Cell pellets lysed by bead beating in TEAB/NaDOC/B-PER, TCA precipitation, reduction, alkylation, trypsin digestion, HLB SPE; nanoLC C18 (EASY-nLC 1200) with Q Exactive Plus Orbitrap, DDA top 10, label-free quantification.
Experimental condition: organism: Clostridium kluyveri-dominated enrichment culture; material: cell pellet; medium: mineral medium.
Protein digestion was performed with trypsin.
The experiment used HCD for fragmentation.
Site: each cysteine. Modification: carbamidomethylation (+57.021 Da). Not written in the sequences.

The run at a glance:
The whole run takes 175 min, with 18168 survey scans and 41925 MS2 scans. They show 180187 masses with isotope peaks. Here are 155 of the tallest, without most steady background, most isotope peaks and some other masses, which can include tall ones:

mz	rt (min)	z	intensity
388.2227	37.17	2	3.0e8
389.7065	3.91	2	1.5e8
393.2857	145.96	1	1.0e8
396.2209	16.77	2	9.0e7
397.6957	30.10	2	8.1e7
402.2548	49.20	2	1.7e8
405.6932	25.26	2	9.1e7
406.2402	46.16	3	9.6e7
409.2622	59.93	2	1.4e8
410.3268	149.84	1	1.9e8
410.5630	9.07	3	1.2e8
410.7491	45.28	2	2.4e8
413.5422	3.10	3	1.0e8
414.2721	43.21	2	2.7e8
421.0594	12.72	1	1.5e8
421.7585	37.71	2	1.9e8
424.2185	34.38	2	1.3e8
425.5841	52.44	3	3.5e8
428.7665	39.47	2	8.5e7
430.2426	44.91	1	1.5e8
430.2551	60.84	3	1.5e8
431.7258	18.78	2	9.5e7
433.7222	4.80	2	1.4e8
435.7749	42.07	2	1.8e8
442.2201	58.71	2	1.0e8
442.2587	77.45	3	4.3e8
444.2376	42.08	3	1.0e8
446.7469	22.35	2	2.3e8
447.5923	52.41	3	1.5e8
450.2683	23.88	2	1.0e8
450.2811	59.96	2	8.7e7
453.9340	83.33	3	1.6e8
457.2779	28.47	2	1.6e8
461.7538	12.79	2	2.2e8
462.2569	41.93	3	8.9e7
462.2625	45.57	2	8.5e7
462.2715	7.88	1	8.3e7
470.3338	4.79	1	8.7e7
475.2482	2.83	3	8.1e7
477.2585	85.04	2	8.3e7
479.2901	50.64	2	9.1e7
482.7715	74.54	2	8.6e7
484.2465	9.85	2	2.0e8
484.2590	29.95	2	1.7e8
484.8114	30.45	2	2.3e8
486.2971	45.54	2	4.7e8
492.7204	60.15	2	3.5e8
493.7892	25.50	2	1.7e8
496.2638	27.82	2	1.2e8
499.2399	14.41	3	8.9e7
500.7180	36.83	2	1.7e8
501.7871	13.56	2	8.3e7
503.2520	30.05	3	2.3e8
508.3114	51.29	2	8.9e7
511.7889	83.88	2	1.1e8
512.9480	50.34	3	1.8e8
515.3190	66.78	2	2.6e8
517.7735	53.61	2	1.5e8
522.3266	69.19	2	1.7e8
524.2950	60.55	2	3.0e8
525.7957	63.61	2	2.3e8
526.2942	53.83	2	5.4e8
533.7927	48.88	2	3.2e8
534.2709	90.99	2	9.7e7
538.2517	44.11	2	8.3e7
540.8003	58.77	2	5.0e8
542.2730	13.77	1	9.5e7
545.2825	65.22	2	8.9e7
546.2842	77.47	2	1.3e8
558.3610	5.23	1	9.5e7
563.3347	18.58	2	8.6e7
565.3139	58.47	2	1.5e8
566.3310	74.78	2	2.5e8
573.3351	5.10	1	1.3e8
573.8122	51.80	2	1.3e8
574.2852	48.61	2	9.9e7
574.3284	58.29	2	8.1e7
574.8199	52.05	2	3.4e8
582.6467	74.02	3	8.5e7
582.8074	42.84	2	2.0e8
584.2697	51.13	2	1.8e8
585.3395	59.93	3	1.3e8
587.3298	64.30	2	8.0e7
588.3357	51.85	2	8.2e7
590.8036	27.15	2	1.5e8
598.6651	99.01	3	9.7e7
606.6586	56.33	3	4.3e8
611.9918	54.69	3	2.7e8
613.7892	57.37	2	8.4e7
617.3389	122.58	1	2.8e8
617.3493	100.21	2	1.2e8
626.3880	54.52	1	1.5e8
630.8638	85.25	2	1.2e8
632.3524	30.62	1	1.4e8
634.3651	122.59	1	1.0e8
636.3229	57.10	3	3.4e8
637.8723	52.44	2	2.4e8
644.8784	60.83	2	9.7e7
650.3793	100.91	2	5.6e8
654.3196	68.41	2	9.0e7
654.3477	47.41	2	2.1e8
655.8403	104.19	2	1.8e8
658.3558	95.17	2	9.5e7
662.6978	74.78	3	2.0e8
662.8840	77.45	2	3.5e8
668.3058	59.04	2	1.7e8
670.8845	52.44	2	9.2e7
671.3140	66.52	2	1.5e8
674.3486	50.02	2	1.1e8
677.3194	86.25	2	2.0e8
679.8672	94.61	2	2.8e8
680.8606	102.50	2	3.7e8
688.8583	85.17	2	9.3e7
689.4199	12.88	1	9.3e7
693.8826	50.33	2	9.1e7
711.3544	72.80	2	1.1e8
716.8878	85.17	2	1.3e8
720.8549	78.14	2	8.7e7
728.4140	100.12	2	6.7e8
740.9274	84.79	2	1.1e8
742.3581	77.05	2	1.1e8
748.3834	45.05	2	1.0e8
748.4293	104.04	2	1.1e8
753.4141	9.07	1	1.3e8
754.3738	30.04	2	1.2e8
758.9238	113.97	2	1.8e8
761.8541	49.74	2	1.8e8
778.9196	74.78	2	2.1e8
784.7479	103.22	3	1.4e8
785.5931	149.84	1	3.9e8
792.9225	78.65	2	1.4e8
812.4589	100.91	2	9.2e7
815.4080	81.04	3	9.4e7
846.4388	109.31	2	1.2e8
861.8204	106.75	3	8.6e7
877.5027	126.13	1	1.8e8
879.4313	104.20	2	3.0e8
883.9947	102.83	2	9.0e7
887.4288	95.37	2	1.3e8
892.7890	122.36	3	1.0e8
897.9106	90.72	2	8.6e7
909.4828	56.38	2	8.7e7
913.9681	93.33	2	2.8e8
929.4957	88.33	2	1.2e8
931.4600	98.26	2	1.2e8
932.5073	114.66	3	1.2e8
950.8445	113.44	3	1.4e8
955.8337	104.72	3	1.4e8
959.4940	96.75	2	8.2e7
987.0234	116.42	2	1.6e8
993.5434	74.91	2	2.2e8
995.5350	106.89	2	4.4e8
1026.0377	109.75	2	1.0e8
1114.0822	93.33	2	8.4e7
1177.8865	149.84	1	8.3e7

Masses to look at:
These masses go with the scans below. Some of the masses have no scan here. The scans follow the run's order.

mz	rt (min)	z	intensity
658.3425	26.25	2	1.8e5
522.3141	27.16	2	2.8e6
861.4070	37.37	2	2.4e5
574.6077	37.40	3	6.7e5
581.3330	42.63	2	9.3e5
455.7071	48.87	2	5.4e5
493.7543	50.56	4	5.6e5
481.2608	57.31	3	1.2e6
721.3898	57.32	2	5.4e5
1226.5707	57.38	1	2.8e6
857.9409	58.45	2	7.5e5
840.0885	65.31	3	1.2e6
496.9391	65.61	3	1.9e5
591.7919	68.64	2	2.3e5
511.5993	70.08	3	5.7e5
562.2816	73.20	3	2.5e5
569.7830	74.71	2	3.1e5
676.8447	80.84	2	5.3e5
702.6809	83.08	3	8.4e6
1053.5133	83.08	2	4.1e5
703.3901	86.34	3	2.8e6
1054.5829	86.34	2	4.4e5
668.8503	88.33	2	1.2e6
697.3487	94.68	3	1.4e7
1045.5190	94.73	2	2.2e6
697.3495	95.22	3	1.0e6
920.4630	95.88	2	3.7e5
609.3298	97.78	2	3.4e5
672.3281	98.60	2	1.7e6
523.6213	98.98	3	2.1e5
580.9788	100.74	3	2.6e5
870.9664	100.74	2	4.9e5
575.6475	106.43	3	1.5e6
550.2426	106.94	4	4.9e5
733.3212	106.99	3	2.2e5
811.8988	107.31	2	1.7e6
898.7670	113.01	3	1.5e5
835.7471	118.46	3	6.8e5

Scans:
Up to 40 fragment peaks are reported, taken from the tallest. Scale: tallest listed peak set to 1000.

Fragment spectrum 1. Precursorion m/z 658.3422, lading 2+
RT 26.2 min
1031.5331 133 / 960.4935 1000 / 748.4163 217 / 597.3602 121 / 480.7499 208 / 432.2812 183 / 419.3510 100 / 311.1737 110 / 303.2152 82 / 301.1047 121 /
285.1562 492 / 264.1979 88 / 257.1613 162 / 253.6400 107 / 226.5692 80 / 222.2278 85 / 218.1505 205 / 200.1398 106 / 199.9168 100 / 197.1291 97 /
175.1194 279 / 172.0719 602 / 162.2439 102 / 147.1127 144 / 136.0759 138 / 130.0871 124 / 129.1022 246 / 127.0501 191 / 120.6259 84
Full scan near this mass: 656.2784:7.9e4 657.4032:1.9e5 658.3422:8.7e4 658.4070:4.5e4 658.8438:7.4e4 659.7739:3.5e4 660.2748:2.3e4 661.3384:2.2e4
Putative peptide: GNLAPDSCVVKR
Match probability: 99%
Marked peaks:
  172.0719 b2
  175.1194 y1
  257.1613 a3
  285.1562 b3
  303.2152 y2
  480.7499 y8++
  748.4163 y6
  960.4935 y8
  1031.5331 y9

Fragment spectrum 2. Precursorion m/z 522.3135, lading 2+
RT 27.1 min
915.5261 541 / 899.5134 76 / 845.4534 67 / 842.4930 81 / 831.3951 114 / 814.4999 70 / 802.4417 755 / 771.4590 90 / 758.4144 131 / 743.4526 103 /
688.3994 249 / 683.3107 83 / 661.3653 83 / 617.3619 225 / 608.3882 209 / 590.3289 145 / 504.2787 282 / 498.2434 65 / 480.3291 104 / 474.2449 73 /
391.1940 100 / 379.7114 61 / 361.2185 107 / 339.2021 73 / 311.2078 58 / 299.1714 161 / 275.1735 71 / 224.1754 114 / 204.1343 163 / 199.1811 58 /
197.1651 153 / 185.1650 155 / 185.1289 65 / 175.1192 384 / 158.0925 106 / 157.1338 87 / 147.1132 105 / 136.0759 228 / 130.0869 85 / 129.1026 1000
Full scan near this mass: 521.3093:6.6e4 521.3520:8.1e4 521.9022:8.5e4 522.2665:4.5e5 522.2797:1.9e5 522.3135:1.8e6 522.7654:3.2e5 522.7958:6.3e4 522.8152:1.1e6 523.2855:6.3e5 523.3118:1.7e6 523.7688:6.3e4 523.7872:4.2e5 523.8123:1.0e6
Putative peptide: KLNAIISER
Match probability: 99%
Marked peaks:
  157.1338 internal AI-CO
  158.0925 y1-NH3
  175.1192 y1
  185.1289 internal AI
  224.1754 b2-H2O
  299.1714 internal LNA
  339.2021 b3-NH3
  391.1940 y3
  504.2787 y4
  617.3619 y5
  688.3994 y6
  802.4417 y7
  915.5261 y8
Likely co-fragmented peptide: RIPIQYAGK, 2+, precursor 523.31. Ions: y1 147.1132, y2 204.1343, y3 275.1735, b4 480.3291, b5 608.3882, b7 842.4930, b8 899.5134

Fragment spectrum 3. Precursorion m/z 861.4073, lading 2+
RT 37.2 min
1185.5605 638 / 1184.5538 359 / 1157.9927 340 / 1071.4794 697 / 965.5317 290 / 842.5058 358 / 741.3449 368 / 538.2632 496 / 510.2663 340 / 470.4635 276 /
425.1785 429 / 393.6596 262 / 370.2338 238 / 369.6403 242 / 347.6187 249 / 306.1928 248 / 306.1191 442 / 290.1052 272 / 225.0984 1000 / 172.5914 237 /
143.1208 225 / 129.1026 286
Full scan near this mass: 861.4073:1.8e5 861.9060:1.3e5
Putative peptide: HSEAIITNDYTSSQR
Match probability: 90%
Marked peaks:
  225.0984 b2
  425.1785 b4
  510.2663 a5
  538.2632 b5
  1071.4794 y9
  1184.5538 y10

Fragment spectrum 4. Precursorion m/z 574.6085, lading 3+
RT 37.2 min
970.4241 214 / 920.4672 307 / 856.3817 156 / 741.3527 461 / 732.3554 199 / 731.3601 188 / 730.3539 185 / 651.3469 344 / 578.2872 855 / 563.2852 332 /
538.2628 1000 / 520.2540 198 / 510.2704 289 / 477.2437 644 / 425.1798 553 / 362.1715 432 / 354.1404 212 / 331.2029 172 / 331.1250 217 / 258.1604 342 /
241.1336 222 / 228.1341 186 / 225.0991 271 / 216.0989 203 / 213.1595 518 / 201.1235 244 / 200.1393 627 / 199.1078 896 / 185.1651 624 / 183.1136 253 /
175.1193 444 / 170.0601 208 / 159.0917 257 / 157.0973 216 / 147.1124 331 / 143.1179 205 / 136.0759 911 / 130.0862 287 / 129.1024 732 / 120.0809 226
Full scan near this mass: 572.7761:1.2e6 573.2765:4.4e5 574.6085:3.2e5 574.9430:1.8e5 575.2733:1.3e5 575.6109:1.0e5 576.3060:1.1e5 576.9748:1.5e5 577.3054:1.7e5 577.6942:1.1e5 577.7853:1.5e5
The same neutral mass as scan 3, at another charge and at about the same time. Recurring here: scan 3's b2, b4 and b5.
Putative peptide: HSEAIITNDYTSSQR
Match probability: 99%
Marked peaks:
  136.0759 imm(Y)
  175.1193 y1
  216.0989 internal TN
  225.0991 b2
  331.1250 internal TND
  354.1404 b3
  362.1715 y6-H2O++
  425.1798 b4
  477.2437 y4
  510.2704 a5
  520.2540 b5-H2O
  538.2628 b5
  578.2872 y5
  651.3469 b6
  741.3527 y6
  856.3817 y7
  970.4241 y8

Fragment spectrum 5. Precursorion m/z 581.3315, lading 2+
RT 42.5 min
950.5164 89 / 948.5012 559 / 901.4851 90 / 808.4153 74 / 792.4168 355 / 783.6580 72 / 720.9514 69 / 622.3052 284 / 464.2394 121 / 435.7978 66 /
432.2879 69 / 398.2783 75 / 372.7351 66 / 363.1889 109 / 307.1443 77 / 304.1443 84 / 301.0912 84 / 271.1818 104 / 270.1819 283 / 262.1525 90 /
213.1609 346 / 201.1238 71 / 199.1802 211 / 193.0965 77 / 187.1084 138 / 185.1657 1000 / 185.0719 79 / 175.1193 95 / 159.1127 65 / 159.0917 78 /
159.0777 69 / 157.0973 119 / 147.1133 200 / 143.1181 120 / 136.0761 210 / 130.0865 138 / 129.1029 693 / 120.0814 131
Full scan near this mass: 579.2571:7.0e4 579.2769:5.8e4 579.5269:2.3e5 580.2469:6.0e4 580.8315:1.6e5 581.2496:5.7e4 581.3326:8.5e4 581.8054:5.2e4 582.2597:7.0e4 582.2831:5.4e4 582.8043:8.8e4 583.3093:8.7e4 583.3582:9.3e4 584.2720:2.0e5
Putative peptide: IVGVGLGTTSEK via the M+1 peak
Match probability: 99%
Marked peaks:
  129.1029 y1-H2O
  130.0865 y1-NH3
  147.1133 y1
  157.0973 internal VG
  159.0777 internal GT
  185.1657 a2
  213.1609 b2
  270.1819 b3
  363.1889 y3
  464.2394 y4
  622.3052 y6
  792.4168 y8
  948.5012 y10

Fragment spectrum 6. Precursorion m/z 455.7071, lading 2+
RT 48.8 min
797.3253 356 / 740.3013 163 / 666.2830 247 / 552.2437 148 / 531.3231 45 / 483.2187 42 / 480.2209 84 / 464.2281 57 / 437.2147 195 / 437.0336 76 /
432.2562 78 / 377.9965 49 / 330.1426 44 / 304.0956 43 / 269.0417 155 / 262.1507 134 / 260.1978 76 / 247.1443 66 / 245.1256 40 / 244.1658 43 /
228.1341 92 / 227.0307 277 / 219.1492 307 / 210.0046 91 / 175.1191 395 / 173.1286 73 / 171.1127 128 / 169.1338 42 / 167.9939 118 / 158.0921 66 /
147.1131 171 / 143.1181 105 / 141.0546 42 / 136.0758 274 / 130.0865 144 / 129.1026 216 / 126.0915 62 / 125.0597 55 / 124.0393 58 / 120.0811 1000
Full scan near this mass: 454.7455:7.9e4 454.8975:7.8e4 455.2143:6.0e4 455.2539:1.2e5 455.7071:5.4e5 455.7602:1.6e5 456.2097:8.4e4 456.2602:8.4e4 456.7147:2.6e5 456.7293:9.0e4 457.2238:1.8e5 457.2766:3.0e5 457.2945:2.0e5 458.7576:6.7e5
Putative peptide: LGGMDFDR
Match probability: 99%
Marked peaks:
  120.0811 imm(F)
  143.1181 a2
  158.0921 y1-NH3
  171.1127 b2
  175.1191 y1
  228.1341 b3
  304.0956 internal GMD
  437.2147 y3
  552.2437 y4
  740.3013 y6
  797.3253 y7

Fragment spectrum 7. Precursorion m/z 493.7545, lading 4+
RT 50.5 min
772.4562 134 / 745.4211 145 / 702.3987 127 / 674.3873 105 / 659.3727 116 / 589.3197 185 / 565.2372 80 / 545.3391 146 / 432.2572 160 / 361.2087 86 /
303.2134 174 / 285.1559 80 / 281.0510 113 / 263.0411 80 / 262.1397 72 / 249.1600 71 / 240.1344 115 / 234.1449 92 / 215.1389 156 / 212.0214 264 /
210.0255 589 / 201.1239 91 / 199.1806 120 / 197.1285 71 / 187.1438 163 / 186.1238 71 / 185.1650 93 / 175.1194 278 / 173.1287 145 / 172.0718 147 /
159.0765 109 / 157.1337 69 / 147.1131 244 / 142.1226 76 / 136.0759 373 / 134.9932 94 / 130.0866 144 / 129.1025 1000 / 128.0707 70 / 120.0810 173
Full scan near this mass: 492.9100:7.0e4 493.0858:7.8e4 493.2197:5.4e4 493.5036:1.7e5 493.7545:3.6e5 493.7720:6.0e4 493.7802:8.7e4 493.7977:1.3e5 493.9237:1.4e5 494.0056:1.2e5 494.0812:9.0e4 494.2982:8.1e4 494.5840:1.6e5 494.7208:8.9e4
Putative peptide: DAKPNDTHYALAELEKR via the M+1 peak
Match probability: 90%
Marked peaks:
  136.0759 imm(Y)
  159.0765 a2
  175.1194 y1
  303.2134 y2
  432.2572 y3
  545.3391 y4
  565.2372 internal PNDTH
  674.3873 y5
  745.4211 y6

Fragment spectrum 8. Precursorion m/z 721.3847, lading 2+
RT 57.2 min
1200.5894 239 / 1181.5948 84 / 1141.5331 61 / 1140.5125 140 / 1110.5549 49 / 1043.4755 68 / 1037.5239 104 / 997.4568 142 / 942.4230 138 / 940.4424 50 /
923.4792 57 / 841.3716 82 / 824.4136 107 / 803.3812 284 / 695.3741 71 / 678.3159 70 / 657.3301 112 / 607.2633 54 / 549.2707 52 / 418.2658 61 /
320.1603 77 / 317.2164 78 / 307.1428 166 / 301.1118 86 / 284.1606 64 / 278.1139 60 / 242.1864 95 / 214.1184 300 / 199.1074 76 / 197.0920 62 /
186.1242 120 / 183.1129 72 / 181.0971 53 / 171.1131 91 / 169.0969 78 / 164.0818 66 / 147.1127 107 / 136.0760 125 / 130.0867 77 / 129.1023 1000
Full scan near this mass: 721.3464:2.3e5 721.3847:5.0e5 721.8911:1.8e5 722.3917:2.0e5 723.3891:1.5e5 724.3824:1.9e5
Putative peptide: IKYNVENYTGLK
Match probability: 99%
Marked peaks:
  129.1023 y1-H2O
  130.0867 y1-NH3
  136.0760 imm(Y)
  147.1127 y1
  242.1864 b2
  317.2164 y3
  418.2658 y4
  695.3741 y6
  824.4136 y7
  923.4792 y8
  1037.5239 y9
  1200.5894 y10

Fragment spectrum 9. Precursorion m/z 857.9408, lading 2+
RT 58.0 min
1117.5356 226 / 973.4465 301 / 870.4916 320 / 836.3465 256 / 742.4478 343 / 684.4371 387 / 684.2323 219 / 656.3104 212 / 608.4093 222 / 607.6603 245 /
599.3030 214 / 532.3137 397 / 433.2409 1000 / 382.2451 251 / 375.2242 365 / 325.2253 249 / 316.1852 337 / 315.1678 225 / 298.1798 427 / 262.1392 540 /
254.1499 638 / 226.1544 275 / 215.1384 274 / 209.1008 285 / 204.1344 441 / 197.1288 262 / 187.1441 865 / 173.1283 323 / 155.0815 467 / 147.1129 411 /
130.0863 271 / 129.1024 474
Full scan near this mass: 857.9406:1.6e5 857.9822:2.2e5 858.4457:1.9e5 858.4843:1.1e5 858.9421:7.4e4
Putative peptide: VPGVGTSCTNPLVTQGK
Match probability: 90%
Marked peaks:
  129.1024 y1-H2O
  130.0863 y1-NH3
  147.1129 y1
  197.1288 b2
  204.1344 y2
  226.1544 a3
  254.1499 b3
  315.1678 y3-NH3
  433.2409 y4
  532.3137 y5
  742.4478 y7
  973.4465 b10

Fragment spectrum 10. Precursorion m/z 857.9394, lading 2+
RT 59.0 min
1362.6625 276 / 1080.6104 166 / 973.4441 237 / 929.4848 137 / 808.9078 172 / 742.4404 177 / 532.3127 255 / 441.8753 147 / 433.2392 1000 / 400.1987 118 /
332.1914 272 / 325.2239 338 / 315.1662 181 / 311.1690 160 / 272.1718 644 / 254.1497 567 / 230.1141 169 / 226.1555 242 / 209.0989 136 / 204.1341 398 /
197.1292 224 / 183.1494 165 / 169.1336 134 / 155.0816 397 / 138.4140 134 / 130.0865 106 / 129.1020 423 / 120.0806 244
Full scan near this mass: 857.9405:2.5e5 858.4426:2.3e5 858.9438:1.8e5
Same precursor as scan 9. Recurring here: that scan's b2, b3, b10, y2, y4, y5 and y7.
Putative peptide: VPGVGTSCTNPLVTQGK
Match probability: 99%
Marked peaks:
  129.1020 y1-H2O
  130.0865 y1-NH3
  155.0816 internal PG
  169.1336 a2
  197.1292 b2
  204.1341 y2
  226.1555 a3
  230.1141 internal TQ
  254.1497 b3
  311.1690 internal PGVG
  315.1662 y3-NH3
  332.1914 y3
  433.2392 y4
  532.3127 y5
  742.4404 y7
  973.4441 b10
  1362.6625 y13

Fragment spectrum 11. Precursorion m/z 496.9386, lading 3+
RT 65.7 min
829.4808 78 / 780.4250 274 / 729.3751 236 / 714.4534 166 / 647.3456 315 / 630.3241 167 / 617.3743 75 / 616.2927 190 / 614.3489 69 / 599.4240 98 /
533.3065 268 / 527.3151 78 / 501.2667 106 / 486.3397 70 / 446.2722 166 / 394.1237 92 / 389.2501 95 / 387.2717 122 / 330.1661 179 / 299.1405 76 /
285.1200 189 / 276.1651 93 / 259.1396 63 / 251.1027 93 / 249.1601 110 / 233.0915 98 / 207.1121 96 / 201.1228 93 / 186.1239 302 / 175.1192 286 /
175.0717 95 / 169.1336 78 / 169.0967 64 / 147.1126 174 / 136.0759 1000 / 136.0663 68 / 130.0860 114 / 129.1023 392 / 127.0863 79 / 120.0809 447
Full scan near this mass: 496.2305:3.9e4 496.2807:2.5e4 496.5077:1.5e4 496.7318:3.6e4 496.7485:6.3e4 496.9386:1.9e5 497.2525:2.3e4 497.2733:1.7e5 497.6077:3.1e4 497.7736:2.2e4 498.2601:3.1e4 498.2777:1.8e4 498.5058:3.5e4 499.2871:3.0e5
Putative peptide: DSGKIDILNSGITR
Match probability: 99%
Marked peaks:
  175.0717 a2
  175.1192 y1
  186.1239 y3-H2O++
  259.1396 y2-NH3
  276.1651 y2
  389.2501 y3
  446.2722 y4
  501.2667 b5
  533.3065 y5
  616.2927 b6
  630.3241 y6-NH3
  647.3456 y6
  729.3751 b7

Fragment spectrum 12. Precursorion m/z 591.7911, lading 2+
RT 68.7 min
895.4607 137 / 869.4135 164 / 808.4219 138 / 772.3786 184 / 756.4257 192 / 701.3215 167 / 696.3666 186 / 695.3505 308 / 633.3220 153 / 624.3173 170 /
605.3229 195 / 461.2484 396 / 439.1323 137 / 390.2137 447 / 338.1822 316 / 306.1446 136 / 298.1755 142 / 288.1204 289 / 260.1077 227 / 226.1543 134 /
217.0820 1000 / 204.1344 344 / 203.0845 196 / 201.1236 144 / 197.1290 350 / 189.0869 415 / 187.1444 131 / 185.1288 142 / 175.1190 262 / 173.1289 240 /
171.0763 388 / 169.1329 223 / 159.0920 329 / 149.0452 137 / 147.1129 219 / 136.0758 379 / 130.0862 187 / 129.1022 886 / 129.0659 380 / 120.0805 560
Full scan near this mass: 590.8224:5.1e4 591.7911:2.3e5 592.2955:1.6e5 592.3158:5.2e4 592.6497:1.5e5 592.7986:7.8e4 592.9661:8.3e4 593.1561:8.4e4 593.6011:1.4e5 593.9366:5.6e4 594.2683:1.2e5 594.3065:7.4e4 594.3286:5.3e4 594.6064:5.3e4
Putative peptide: TDASLAYAWGK
Match probability: 99%
Marked peaks:
  129.1022 y1-H2O
  130.0862 y1-NH3
  136.0758 imm(Y)
  147.1129 y1
  159.0920 imm(W)
  173.1289 internal SL-CO
  185.1288 internal LA
  189.0869 a2
  201.1236 internal SL
  204.1344 y2
  217.0820 b2
  288.1204 b3
  306.1446 internal AYA
  390.2137 y3
  461.2484 y4
  624.3173 y5
  695.3505 y6
  808.4219 y7
  895.4607 y8

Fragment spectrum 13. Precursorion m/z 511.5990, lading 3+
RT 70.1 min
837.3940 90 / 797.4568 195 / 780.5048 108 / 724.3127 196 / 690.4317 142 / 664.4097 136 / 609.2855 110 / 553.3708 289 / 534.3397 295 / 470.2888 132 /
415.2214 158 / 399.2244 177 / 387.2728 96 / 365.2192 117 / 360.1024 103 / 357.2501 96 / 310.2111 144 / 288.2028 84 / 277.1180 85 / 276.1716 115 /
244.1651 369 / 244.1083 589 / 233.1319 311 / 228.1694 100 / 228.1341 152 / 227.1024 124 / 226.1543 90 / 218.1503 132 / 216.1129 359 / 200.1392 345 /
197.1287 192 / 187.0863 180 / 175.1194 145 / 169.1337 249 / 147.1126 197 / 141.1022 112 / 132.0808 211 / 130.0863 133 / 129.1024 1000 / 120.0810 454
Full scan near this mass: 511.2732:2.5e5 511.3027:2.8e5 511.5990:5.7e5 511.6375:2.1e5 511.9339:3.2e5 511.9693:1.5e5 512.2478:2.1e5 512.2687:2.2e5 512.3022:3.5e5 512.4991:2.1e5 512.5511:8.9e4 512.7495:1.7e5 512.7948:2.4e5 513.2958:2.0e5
Putative peptide: VKEIPELDDEFAK
Match probability: 99%
Marked peaks:
  120.0810 imm(F)
  129.1024 y1-H2O
  130.0863 y1-NH3
  147.1126 y1
  200.1392 y2-H2O
  218.1503 y2
  228.1694 b2
  365.2192 y3
  470.2888 b4
  609.2855 y5
  724.3127 y6
  837.3940 y7

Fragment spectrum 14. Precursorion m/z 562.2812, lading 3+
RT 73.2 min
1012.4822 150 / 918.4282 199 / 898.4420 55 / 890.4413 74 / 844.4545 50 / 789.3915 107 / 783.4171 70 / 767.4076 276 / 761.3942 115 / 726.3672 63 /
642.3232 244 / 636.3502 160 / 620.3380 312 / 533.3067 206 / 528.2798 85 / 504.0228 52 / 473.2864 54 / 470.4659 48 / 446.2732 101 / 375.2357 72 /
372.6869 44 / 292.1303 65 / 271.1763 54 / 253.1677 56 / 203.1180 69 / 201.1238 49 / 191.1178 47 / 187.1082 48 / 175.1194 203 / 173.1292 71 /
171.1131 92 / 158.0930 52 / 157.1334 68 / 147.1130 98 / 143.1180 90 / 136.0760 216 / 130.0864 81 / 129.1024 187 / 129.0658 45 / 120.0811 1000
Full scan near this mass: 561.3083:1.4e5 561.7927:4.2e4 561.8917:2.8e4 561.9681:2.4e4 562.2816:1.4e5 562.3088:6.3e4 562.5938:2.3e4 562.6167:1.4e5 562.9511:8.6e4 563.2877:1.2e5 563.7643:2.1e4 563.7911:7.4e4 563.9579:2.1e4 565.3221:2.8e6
Putative peptide: LREENFEFSSASLR
Match probability: 99%
Marked peaks:
  120.0811 imm(F)
  158.0930 y1-NH3
  173.1292 internal SL-CO
  175.1194 y1
  191.1178 b3-H2O++
  201.1238 internal SL
  253.1677 b2-NH3
  271.1763 y2-NH3
  375.2357 y3
  446.2732 y4
  528.2798 b4
  533.3067 y5
  620.3380 y6
  642.3232 b5
  761.3942 a6
  767.4076 y7
  789.3915 b6
  890.4413 a7
  918.4282 b7

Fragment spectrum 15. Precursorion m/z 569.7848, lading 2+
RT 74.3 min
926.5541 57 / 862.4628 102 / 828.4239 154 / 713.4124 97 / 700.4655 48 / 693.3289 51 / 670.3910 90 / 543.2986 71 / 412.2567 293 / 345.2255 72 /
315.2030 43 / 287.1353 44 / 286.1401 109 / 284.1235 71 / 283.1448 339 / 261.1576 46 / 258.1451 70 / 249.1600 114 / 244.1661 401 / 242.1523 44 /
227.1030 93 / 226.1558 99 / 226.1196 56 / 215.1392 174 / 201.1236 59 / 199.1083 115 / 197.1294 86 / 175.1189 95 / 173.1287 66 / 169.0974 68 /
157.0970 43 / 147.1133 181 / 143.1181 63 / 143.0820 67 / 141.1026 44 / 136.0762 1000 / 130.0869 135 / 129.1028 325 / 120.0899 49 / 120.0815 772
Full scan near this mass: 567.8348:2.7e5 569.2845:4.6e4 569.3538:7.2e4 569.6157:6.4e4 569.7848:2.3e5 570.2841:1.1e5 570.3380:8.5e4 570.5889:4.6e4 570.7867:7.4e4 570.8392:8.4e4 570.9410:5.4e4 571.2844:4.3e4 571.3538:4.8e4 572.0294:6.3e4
Putative peptide: YFDGIMPAPK
Match probability: 99%
Marked peaks:
  120.0815 imm(F)
  129.1028 y1-H2O
  130.0869 y1-NH3
  136.0762 imm(Y)
  141.1026 internal PA-CO
  147.1133 y1
  169.0974 internal PA
  226.1558 y2-H2O
  244.1661 y2
  283.1448 a2
  286.1401 internal DGI
  315.2030 y3
  412.2567 y4
  543.2986 y5
  713.4124 y7
  828.4239 y8

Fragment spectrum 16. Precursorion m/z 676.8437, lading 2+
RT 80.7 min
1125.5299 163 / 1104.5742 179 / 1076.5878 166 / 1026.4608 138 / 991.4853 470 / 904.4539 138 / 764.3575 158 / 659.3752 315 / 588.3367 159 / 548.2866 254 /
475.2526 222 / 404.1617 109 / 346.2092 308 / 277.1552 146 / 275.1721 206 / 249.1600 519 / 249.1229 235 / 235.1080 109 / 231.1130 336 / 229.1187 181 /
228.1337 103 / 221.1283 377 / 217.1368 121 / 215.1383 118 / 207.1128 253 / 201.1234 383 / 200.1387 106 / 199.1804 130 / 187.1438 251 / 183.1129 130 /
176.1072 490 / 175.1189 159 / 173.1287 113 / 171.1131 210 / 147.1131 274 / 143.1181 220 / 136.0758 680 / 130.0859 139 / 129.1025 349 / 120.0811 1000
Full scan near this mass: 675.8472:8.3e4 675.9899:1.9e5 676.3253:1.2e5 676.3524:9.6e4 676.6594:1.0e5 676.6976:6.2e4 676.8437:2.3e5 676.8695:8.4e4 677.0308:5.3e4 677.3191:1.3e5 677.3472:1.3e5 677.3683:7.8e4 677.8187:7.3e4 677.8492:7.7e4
Putative peptide: FTIANM[+15.9949]AIEAGAK
Match probability: 90%
Marked peaks:
  120.0811 imm(F)
  129.1025 y1-H2O
  130.0859 y1-NH3
  147.1131 y1
  187.1438 internal TI-CO
  200.1387 y2-H2O
  201.1234 y2-NH3
  215.1383 internal TI
  221.1283 a2
  231.1130 b2-H2O
  249.1229 b2
  275.1721 y3
  346.2092 y4
  404.1617 internal ANM[+15.9949]A
  475.2526 y5
  588.3367 y6
  659.3752 y7
  991.4853 y10
  1104.5742 y11

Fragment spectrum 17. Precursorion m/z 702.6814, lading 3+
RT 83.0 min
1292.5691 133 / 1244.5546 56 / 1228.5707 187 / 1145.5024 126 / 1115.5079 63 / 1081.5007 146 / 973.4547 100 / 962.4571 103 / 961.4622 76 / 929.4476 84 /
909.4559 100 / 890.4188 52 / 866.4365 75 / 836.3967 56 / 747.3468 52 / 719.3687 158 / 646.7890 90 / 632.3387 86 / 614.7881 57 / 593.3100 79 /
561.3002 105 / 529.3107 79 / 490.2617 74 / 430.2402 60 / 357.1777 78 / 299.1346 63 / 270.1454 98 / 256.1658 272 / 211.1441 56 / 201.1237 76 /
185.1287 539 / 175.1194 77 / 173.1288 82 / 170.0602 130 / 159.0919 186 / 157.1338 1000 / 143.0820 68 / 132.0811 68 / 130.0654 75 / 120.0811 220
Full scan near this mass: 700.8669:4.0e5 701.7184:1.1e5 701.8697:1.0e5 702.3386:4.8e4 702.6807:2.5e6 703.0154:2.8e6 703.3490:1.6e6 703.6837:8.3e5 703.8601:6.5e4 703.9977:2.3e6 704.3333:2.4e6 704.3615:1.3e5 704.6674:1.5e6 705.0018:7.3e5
Putative peptide: AIAASSLSIFGDHQDVM[+15.9949]ATR
Match probability: 90%
Marked peaks:
  120.0811 imm(F)
  143.0820 internal AA
  157.1338 a2
  173.1288 internal SL-CO
  175.1194 y1
  185.1287 b2
  201.1237 internal SL
  256.1658 b3
  430.2402 y4-CH4SO
  529.3107 y5-CH4SO
  593.3100 y5
  614.7881 y11-CH4SO++
  646.7890 y11++
  836.3967 y7
  890.4188 y16++
  909.4559 y8-CH4SO
  961.4622 y18++
  973.4547 y8
  1081.5007 y10-CH4SO
  1145.5024 y10
  1228.5707 y11-CH4SO
  1292.5691 y11

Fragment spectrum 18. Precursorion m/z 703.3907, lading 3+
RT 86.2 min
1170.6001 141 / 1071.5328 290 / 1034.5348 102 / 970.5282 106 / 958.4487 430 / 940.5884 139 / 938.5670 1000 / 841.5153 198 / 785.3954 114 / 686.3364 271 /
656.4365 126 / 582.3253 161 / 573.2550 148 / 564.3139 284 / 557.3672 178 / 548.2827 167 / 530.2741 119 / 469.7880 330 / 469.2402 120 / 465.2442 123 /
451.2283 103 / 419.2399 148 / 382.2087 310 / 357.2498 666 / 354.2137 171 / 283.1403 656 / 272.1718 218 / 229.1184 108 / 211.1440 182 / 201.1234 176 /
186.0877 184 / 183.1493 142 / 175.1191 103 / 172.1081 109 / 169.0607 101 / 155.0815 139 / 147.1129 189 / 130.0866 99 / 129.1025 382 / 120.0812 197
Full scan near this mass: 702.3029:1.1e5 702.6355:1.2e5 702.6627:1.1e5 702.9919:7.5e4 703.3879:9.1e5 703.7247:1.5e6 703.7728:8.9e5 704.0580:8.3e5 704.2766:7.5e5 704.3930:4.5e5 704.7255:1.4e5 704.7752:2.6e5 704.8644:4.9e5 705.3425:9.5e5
Putative peptide: GQSIKEGEELVPGQVSIPLK
Match probability: 90%
Marked peaks:
  129.1025 y1-H2O
  130.0866 y1-NH3
  147.1129 y1
  155.0815 internal PG
  169.0607 b2-NH3
  183.1493 internal IP-CO
  186.0877 b2
  201.1234 internal SI
  211.1440 internal IP
  283.1403 internal PGQ
  357.2498 y3
  382.2087 internal VPGQ
  469.2402 internal PGQVS
  469.7880 y9++
  557.3672 y5
  582.3253 internal PGQVSI
  656.4365 y6
  841.5153 y8
  938.5670 y9
  958.4487 b9
  1071.5328 b10
  1170.6001 b11

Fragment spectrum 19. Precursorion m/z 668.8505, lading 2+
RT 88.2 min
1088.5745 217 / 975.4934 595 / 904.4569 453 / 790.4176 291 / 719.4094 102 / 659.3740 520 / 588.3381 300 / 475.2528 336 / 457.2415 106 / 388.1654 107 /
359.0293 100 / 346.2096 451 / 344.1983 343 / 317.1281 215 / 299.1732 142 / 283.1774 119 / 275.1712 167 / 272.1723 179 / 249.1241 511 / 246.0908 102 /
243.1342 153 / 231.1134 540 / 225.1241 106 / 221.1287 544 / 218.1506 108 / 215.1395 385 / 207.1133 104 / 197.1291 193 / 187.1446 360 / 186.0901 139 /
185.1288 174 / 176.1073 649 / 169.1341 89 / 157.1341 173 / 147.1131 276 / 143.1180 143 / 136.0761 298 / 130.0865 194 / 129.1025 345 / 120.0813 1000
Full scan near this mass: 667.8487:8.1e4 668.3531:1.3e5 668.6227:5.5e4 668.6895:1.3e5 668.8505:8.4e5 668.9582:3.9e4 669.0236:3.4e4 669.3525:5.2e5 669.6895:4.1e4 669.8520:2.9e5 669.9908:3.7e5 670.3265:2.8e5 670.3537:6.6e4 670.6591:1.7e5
Relative to scan 16, this peptide measures about 15.99 Da lighter. The peaks in common include scan 16's b2, y1, y3, y4, y5, y6 and y7. Shifted by that mass: that scan's y10 to 975.4934, y11 to 1088.5745.
Putative peptide: FTIANMAIEAGAK
Match probability: 99%
Marked peaks:
  120.0813 imm(F)
  129.1025 y1-H2O
  130.0865 y1-NH3
  147.1131 y1
  157.1341 internal IA-CO
  185.1288 internal IA
  187.1446 internal TI-CO
  197.1291 internal TI-H2O
  215.1395 internal TI
  218.1506 y2
  221.1287 a2
  225.1241 internal IE-H2O
  231.1134 b2-H2O
  243.1342 internal IE
  246.0908 internal NM
  249.1241 b2
  275.1712 y3
  299.1732 internal IAN
  317.1281 internal ANM
  344.1983 b3-H2O
  346.2096 y4
  388.1654 internal ANMA
  457.2415 y5-H2O
  475.2528 y5
  588.3381 y6
  659.3740 y7
  790.4176 y8
  904.4569 y9
  975.4934 y10
  1088.5745 y11

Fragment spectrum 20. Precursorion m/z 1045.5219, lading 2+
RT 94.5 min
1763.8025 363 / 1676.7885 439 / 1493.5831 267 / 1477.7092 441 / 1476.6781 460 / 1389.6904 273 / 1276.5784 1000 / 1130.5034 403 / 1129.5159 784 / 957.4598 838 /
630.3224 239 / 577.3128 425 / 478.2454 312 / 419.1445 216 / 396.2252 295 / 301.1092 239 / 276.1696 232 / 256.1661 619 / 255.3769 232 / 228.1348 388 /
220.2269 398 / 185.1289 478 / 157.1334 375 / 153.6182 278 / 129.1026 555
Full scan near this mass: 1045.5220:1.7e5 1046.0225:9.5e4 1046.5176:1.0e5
Relative to scan 17, the neutral mass is about 15.99 Da lighter. Recurring here: scan 17's b2 and b3. Moved by the same mass: that scan's y5 to 577.3128, y8 to 957.4598, y10 to 1129.5159, y11 to 1276.5784.
Putative peptide: AIAASSLSIFGDHQDVMATR
Match probability: 99%
Marked peaks:
  157.1334 a2
  185.1289 b2
  256.1661 b3
  276.1696 y2
  396.2252 b5-H2O
  478.2454 y4
  577.3128 y5
  957.4598 y8
  1129.5159 y10
  1276.5784 y11
  1476.6781 y13

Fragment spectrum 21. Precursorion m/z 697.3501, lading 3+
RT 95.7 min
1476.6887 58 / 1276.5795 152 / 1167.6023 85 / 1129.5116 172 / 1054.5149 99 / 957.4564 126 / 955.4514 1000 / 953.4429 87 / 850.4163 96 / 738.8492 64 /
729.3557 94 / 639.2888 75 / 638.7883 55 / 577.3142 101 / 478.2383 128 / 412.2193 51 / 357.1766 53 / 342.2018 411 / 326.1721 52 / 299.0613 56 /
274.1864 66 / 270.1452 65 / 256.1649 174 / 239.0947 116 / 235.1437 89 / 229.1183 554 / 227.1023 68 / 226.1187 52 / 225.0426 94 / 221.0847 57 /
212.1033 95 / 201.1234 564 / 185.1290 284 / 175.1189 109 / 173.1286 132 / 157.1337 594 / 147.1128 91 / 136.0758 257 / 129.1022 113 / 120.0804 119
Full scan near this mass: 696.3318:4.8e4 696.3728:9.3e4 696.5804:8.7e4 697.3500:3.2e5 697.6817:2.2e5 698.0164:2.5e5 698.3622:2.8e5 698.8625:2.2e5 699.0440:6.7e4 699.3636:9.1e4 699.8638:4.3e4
The same neutral mass as scan 20, in a different charge state. The peaks in common include that scan's b2, b3, y4, y5, y8, y10, y11 and y13.
Putative peptide: AIAASSLSIFGDHQDVMATR
Match probability: 90%
Marked peaks:
  120.0804 imm(F)
  157.1337 a2
  175.1189 y1
  185.1290 b2
  256.1649 b3
  478.2383 y4
  577.3142 y5
  638.7883 y11++
  639.2888 y11++ isotope
  738.8492 y13++
  953.4429 y18++
  957.4564 y8
  1129.5116 y10
  1276.5795 y11
  1476.6887 y13

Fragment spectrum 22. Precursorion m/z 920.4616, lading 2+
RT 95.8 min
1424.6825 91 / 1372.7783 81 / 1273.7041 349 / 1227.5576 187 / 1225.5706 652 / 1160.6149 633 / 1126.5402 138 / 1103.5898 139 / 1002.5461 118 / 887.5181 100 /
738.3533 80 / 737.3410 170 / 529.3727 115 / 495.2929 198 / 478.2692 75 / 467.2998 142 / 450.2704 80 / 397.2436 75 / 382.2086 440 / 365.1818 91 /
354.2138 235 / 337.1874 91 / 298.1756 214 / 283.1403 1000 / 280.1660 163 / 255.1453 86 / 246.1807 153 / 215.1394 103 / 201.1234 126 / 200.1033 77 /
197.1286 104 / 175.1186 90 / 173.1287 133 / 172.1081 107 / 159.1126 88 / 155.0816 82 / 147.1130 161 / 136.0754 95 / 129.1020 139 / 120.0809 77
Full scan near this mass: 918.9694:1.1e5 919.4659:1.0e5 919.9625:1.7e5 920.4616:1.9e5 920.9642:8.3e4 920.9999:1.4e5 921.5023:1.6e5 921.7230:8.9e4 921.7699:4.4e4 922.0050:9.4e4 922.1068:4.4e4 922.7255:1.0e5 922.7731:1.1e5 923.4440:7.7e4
Putative peptide: LTTVAQPIYDMGSVGMR via the M+1 peak
Match probability: 90%
Marked peaks:
  136.0754 imm(Y)
  175.1186 y1
  197.1286 b2-H2O
  215.1394 b2
  298.1756 b3-H2O
  397.2436 b4-H2O
  737.3410 y7
  1225.5706 y11
  1424.6825 y13

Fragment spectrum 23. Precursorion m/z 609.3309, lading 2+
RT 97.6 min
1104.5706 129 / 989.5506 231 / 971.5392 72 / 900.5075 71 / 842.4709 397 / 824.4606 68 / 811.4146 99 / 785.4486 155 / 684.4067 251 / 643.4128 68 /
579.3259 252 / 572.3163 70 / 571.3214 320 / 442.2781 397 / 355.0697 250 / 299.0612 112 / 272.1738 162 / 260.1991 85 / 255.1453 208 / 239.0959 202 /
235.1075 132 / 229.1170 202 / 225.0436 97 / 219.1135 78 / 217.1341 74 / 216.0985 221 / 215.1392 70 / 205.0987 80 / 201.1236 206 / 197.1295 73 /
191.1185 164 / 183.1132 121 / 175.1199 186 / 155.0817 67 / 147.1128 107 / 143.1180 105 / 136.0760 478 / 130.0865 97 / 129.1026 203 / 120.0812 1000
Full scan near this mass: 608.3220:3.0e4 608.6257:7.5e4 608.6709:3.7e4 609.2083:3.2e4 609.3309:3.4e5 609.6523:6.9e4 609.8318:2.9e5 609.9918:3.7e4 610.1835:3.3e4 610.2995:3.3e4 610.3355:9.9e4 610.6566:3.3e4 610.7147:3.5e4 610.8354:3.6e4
Putative peptide: LDFGTIEGLPR
Match probability: 99%
Marked peaks:
  120.0812 imm(F)
  175.1199 y1
  197.1295 internal TI-H2O
  201.1236 a2
  205.0987 internal FG
  215.1392 internal TI
  229.1170 b2
  255.1453 y2-NH3
  272.1738 y2
  442.2781 y4
  571.3214 y5
  684.4067 y6
  785.4486 y7
  824.4606 y8-H2O
  842.4709 y8
  971.5392 y9-H2O
  989.5506 y9
  1104.5706 y10

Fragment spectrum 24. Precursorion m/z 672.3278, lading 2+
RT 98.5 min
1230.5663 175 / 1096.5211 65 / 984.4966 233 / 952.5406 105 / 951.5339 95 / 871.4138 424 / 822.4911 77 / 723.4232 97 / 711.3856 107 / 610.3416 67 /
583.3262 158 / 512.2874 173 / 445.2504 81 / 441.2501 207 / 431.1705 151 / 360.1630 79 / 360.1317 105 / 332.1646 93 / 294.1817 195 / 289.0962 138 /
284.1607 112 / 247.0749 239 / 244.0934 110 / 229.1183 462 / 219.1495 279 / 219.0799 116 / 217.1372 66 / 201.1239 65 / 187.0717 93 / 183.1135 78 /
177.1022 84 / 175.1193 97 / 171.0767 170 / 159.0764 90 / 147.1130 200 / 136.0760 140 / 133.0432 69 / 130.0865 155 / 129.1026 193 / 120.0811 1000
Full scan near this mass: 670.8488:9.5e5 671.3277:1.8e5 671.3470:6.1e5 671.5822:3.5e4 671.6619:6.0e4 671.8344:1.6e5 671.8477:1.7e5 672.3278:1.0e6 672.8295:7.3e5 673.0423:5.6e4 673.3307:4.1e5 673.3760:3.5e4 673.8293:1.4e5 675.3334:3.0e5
Putative peptide: IN[+0.9840]MICQAAFFK
Match probability: 99%
Marked peaks:
  120.0811 imm(F)
  129.1026 y1-H2O
  130.0865 y1-NH3
  133.0432 imm(C(cam))
  147.1130 y1
  201.1239 a2
  219.0799 internal N[+0.9840]M-CO
  229.1183 b2
  247.0749 internal N[+0.9840]M
  289.0962 internal CQ
  294.1817 y2
  332.1646 a3
  360.1317 internal CQA
  360.1630 b3
  431.1705 internal CQAA
  441.2501 y3
  512.2874 y4
  583.3262 y5
  711.3856 y6
  871.4138 y7
  984.4966 y8
  1230.5663 y10

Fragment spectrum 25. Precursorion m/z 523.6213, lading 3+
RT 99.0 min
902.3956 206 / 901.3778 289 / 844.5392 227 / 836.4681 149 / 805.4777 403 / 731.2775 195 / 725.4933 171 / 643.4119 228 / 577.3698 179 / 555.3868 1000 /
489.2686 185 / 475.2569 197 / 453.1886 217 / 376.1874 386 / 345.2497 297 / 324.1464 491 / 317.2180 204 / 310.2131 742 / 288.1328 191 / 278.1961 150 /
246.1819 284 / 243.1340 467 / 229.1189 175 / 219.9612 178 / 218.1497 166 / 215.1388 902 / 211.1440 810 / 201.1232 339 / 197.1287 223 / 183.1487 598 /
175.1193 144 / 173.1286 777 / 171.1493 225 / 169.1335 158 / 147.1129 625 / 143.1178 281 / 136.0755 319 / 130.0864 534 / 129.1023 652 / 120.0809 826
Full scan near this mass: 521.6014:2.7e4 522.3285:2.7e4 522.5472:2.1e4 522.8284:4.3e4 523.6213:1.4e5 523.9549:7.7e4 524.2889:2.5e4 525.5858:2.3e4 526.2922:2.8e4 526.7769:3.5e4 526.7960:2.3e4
Putative peptide: WHEYDIGIPIVVK
Match probability: 99%
Marked peaks:
  129.1023 y1-H2O
  130.0864 y1-NH3
  136.0755 imm(Y)
  147.1129 y1
  173.1286 y3++
  246.1819 y2
  278.1961 y5++
  310.2131 internal PIV
  324.1464 b2
  345.2497 y3
  453.1886 b3
  555.3868 y5
  725.4933 y7
  731.2775 b5
  901.3778 b7

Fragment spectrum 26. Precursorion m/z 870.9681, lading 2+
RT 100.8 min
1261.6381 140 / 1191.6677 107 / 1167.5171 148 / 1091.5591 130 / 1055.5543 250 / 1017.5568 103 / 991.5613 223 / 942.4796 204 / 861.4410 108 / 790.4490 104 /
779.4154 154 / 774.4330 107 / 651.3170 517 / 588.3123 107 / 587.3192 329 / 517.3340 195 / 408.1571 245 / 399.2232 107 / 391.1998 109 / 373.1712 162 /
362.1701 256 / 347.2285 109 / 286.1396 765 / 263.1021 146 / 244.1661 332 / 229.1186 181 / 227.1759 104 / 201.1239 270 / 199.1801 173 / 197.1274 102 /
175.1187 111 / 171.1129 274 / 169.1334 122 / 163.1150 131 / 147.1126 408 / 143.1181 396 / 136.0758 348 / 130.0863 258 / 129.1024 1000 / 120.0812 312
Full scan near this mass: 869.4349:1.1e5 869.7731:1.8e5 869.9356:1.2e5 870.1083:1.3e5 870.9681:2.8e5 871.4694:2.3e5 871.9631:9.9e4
Putative peptide: GLDLSSILYKPYM[+15.9949]PK
Match probability: 99%
Marked peaks:
  129.1024 y1-H2O
  130.0863 y1-NH3
  136.0758 imm(Y)
  143.1181 a2
  147.1126 y1
  171.1129 b2
  199.1801 internal IL-CO
  201.1239 internal LS
  227.1759 internal IL
  229.1186 internal LD
  244.1661 y2
  286.1396 b3
  391.1998 y3
  399.2232 b4
  408.1571 internal PYM[+15.9949]
  587.3192 y5-CH4SO
  651.3170 y5
  779.4154 y6
  942.4796 y7
  991.5613 y8-CH4SO
  1055.5543 y8

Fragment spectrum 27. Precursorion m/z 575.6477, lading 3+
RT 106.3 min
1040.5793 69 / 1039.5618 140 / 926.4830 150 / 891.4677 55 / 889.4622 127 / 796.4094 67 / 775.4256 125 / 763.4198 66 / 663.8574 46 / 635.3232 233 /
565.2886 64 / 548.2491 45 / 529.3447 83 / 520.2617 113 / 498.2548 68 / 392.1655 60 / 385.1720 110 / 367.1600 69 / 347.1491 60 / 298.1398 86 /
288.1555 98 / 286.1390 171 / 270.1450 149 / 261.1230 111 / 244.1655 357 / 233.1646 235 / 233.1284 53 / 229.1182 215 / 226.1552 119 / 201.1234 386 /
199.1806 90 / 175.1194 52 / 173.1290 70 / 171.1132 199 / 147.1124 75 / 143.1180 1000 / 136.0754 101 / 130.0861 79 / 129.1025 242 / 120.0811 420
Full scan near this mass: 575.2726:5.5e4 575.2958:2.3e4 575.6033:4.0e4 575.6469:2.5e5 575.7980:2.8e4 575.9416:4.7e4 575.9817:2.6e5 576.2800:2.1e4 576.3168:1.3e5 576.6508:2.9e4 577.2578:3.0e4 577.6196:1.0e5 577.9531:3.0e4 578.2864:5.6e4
Relative to scan 26, this peptide measures about 16.00 Da lighter. Recurring here: scan 26's b2, b3, y1 and y2. Moved by the same mass: scan 26's y5 to 635.3232, y6 to 763.4198, y7 to 926.4830, y8 to 1039.5618.
Putative peptide: GLDLSSILYKPYMPK
Match probability: 99%
Marked peaks:
  129.1025 y1-H2O
  130.0861 y1-NH3
  136.0754 imm(Y)
  143.1180 a2
  147.1124 y1
  171.1132 b2
  173.1290 internal LS-CO
  201.1234 internal LS
  226.1552 y2-H2O
  229.1182 internal LD
  244.1655 y2
  261.1230 y4-NH3++
  270.1450 internal LSS-H2O
  286.1390 b3
  288.1555 internal LSS
  392.1655 internal PYM
  520.2617 y4-H2O
  635.3232 y5
  663.8574 y11++
  763.4198 y6
  926.4830 y7
  1039.5618 y8

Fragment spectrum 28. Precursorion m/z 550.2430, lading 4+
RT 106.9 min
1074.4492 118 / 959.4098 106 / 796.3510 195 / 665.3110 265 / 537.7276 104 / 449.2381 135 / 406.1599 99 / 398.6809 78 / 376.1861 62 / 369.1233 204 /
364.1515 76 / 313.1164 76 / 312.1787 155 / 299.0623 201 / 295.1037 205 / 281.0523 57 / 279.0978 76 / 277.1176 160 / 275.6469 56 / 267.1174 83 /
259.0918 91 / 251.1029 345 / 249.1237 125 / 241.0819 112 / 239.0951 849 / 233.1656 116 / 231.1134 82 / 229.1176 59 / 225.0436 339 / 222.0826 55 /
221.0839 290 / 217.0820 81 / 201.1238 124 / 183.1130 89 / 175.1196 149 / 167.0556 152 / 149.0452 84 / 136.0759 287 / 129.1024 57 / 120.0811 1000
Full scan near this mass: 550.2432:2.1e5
Putative peptide: ISEFEEEFLDYMDTHHR
Match probability: 99%
Marked peaks:
  120.0811 imm(F)
  136.0759 imm(Y)
  175.1196 y1
  183.1130 b2-H2O
  201.1238 b2
  217.0820 internal SE
  229.1176 internal LD
  241.0819 internal EE-H2O
  249.1237 internal EF-CO
  251.1029 internal DY-CO
  259.0918 internal EE
  275.6469 y4++
  277.1176 internal EF
  279.0978 internal DY
  312.1787 y2
  364.1515 internal SEF
  376.1861 internal FLD
  398.6809 y6++
  406.1599 internal EFE
  449.2381 y3
  537.7276 y8++
  665.3110 y5
  796.3510 y6
  959.4098 y7
  1074.4492 y8

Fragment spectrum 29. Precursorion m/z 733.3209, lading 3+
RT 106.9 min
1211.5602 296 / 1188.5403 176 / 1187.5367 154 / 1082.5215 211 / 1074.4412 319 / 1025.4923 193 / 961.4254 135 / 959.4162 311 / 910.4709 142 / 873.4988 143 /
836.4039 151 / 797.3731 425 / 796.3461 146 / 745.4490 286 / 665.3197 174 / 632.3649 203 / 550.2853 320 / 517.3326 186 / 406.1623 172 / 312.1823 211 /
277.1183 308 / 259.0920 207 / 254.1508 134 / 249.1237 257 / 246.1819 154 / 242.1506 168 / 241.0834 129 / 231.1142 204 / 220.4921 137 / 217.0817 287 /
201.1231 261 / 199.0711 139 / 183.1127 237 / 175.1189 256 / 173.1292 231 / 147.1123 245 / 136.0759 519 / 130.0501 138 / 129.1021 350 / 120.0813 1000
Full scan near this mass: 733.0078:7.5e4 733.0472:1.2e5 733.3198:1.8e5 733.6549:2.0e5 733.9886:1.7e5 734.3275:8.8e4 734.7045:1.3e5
Same neutral mass as scan 28, in a different charge state and at about the same time. Shared peaks include scan 28's b2, y1, y2, y5, y6, y7 and y8.
Putative peptide: ISEFEEEFLDYMDTHHR
Match probability: 99%
Marked peaks:
  120.0813 imm(F)
  136.0759 imm(Y)
  173.1292 a2
  175.1189 y1
  183.1127 b2-H2O
  199.0711 internal SE-H2O
  201.1231 b2
  217.0817 internal SE
  241.0834 internal EE-H2O
  249.1237 internal EF-CO
  259.0920 internal EE
  277.1183 internal EF
  312.1823 y2
  406.1623 internal EFE
  550.2853 y4
  665.3197 y5
  796.3461 y6
  959.4162 y7
  1074.4412 y8
  1187.5367 y9
  1188.5403 y9 isotope

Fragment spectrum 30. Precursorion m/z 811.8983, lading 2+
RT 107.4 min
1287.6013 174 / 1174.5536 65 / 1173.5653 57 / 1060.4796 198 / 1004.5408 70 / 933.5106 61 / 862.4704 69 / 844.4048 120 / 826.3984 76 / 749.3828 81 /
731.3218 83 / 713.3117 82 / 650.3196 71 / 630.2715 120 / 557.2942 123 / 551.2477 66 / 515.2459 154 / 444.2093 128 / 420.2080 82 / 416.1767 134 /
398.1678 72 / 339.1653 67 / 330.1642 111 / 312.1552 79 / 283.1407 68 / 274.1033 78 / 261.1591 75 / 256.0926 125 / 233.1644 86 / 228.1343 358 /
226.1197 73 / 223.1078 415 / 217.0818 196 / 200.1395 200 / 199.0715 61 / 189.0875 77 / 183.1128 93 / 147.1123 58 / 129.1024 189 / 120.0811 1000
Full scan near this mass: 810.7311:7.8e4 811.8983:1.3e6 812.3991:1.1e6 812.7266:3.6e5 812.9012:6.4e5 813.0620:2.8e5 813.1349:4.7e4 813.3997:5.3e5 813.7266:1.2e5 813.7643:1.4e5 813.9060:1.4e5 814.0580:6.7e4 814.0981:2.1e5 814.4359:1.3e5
Putative peptide: GDKDVDTISELNIFG
Match probability: 99%
Marked peaks:
  120.0811 imm(F)
  189.0875 internal DT-CO
  199.0715 internal DT-H2O
  200.1395 internal LN-CO
  217.0818 internal DT
  223.1078 y2
  228.1343 internal LN
  233.1644 internal IF-CO
  261.1591 internal IF
  283.1407 b3-H2O
  312.1552 internal DTI-H2O
  330.1642 internal DTI
  398.1678 b4-H2O
  416.1767 b4
  444.2093 internal SELN
  515.2459 b5
  630.2715 b6
  713.3117 b7-H2O
  731.3218 b7
  826.3984 b8-H2O
  844.4048 b8
  1060.4796 b10
  1173.5653 b11
  1287.6013 b12

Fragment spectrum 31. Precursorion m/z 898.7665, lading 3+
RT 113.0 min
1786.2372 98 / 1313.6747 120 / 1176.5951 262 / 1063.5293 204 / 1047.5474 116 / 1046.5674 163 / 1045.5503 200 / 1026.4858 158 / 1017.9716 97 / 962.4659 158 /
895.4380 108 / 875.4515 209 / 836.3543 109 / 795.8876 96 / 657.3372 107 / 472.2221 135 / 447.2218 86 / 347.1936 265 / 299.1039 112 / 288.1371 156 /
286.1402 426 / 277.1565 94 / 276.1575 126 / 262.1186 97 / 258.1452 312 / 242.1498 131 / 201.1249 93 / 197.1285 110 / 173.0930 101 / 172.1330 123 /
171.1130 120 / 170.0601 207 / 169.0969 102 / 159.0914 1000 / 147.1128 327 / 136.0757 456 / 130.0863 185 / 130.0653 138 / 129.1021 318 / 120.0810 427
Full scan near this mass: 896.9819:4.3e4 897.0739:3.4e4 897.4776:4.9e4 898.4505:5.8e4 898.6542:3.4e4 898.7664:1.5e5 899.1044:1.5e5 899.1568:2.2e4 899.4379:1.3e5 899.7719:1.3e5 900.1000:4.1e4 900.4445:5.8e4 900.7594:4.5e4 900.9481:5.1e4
Putative peptide: unassigned

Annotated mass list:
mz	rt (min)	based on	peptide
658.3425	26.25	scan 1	GNLAPDSCVVKR
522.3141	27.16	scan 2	KLNAIISER
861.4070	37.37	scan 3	HSEAIITNDYTSSQR
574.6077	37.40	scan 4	HSEAIITNDYTSSQR
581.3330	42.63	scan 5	IVGVGLGTTSEK via the M+1 peak
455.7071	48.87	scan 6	LGGMDFDR
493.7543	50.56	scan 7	DAKPNDTHYALAELEKR via the M+1 peak
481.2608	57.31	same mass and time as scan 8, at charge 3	IKYNVENYTGLK
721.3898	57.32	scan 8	IKYNVENYTGLK
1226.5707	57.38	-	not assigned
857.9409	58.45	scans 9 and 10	VPGVGTSCTNPLVTQGK
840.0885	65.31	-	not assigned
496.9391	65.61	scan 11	DSGKIDILNSGITR
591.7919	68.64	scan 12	TDASLAYAWGK
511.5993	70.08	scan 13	VKEIPELDDEFAK
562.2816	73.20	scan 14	LREENFEFSSASLR
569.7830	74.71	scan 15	YFDGIMPAPK
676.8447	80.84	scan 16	FTIANM[+15.9949]AIEAGAK
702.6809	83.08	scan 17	AIAASSLSIFGDHQDVM[+15.9949]ATR
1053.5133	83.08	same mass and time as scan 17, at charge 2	AIAASSLSIFGDHQDVM[+15.9949]ATR
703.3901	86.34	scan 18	GQSIKEGEELVPGQVSIPLK
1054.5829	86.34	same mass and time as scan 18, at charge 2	GQSIKEGEELVPGQVSIPLK
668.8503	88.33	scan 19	FTIANMAIEAGAK
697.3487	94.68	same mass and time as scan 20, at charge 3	AIAASSLSIFGDHQDVMATR
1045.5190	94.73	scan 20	AIAASSLSIFGDHQDVMATR
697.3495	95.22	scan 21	AIAASSLSIFGDHQDVMATR
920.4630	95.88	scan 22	LTTVAQPIYDMGSVGMR via the M+1 peak
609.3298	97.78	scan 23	LDFGTIEGLPR
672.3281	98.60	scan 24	IN[+0.9840]MICQAAFFK
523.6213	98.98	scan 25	WHEYDIGIPIVVK
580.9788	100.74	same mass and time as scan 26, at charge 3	GLDLSSILYKPYM[+15.9949]PK
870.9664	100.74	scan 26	GLDLSSILYKPYM[+15.9949]PK
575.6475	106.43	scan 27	GLDLSSILYKPYMPK
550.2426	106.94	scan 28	ISEFEEEFLDYMDTHHR
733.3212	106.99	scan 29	ISEFEEEFLDYMDTHHR
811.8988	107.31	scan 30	GDKDVDTISELNIFG
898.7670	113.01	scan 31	not assigned
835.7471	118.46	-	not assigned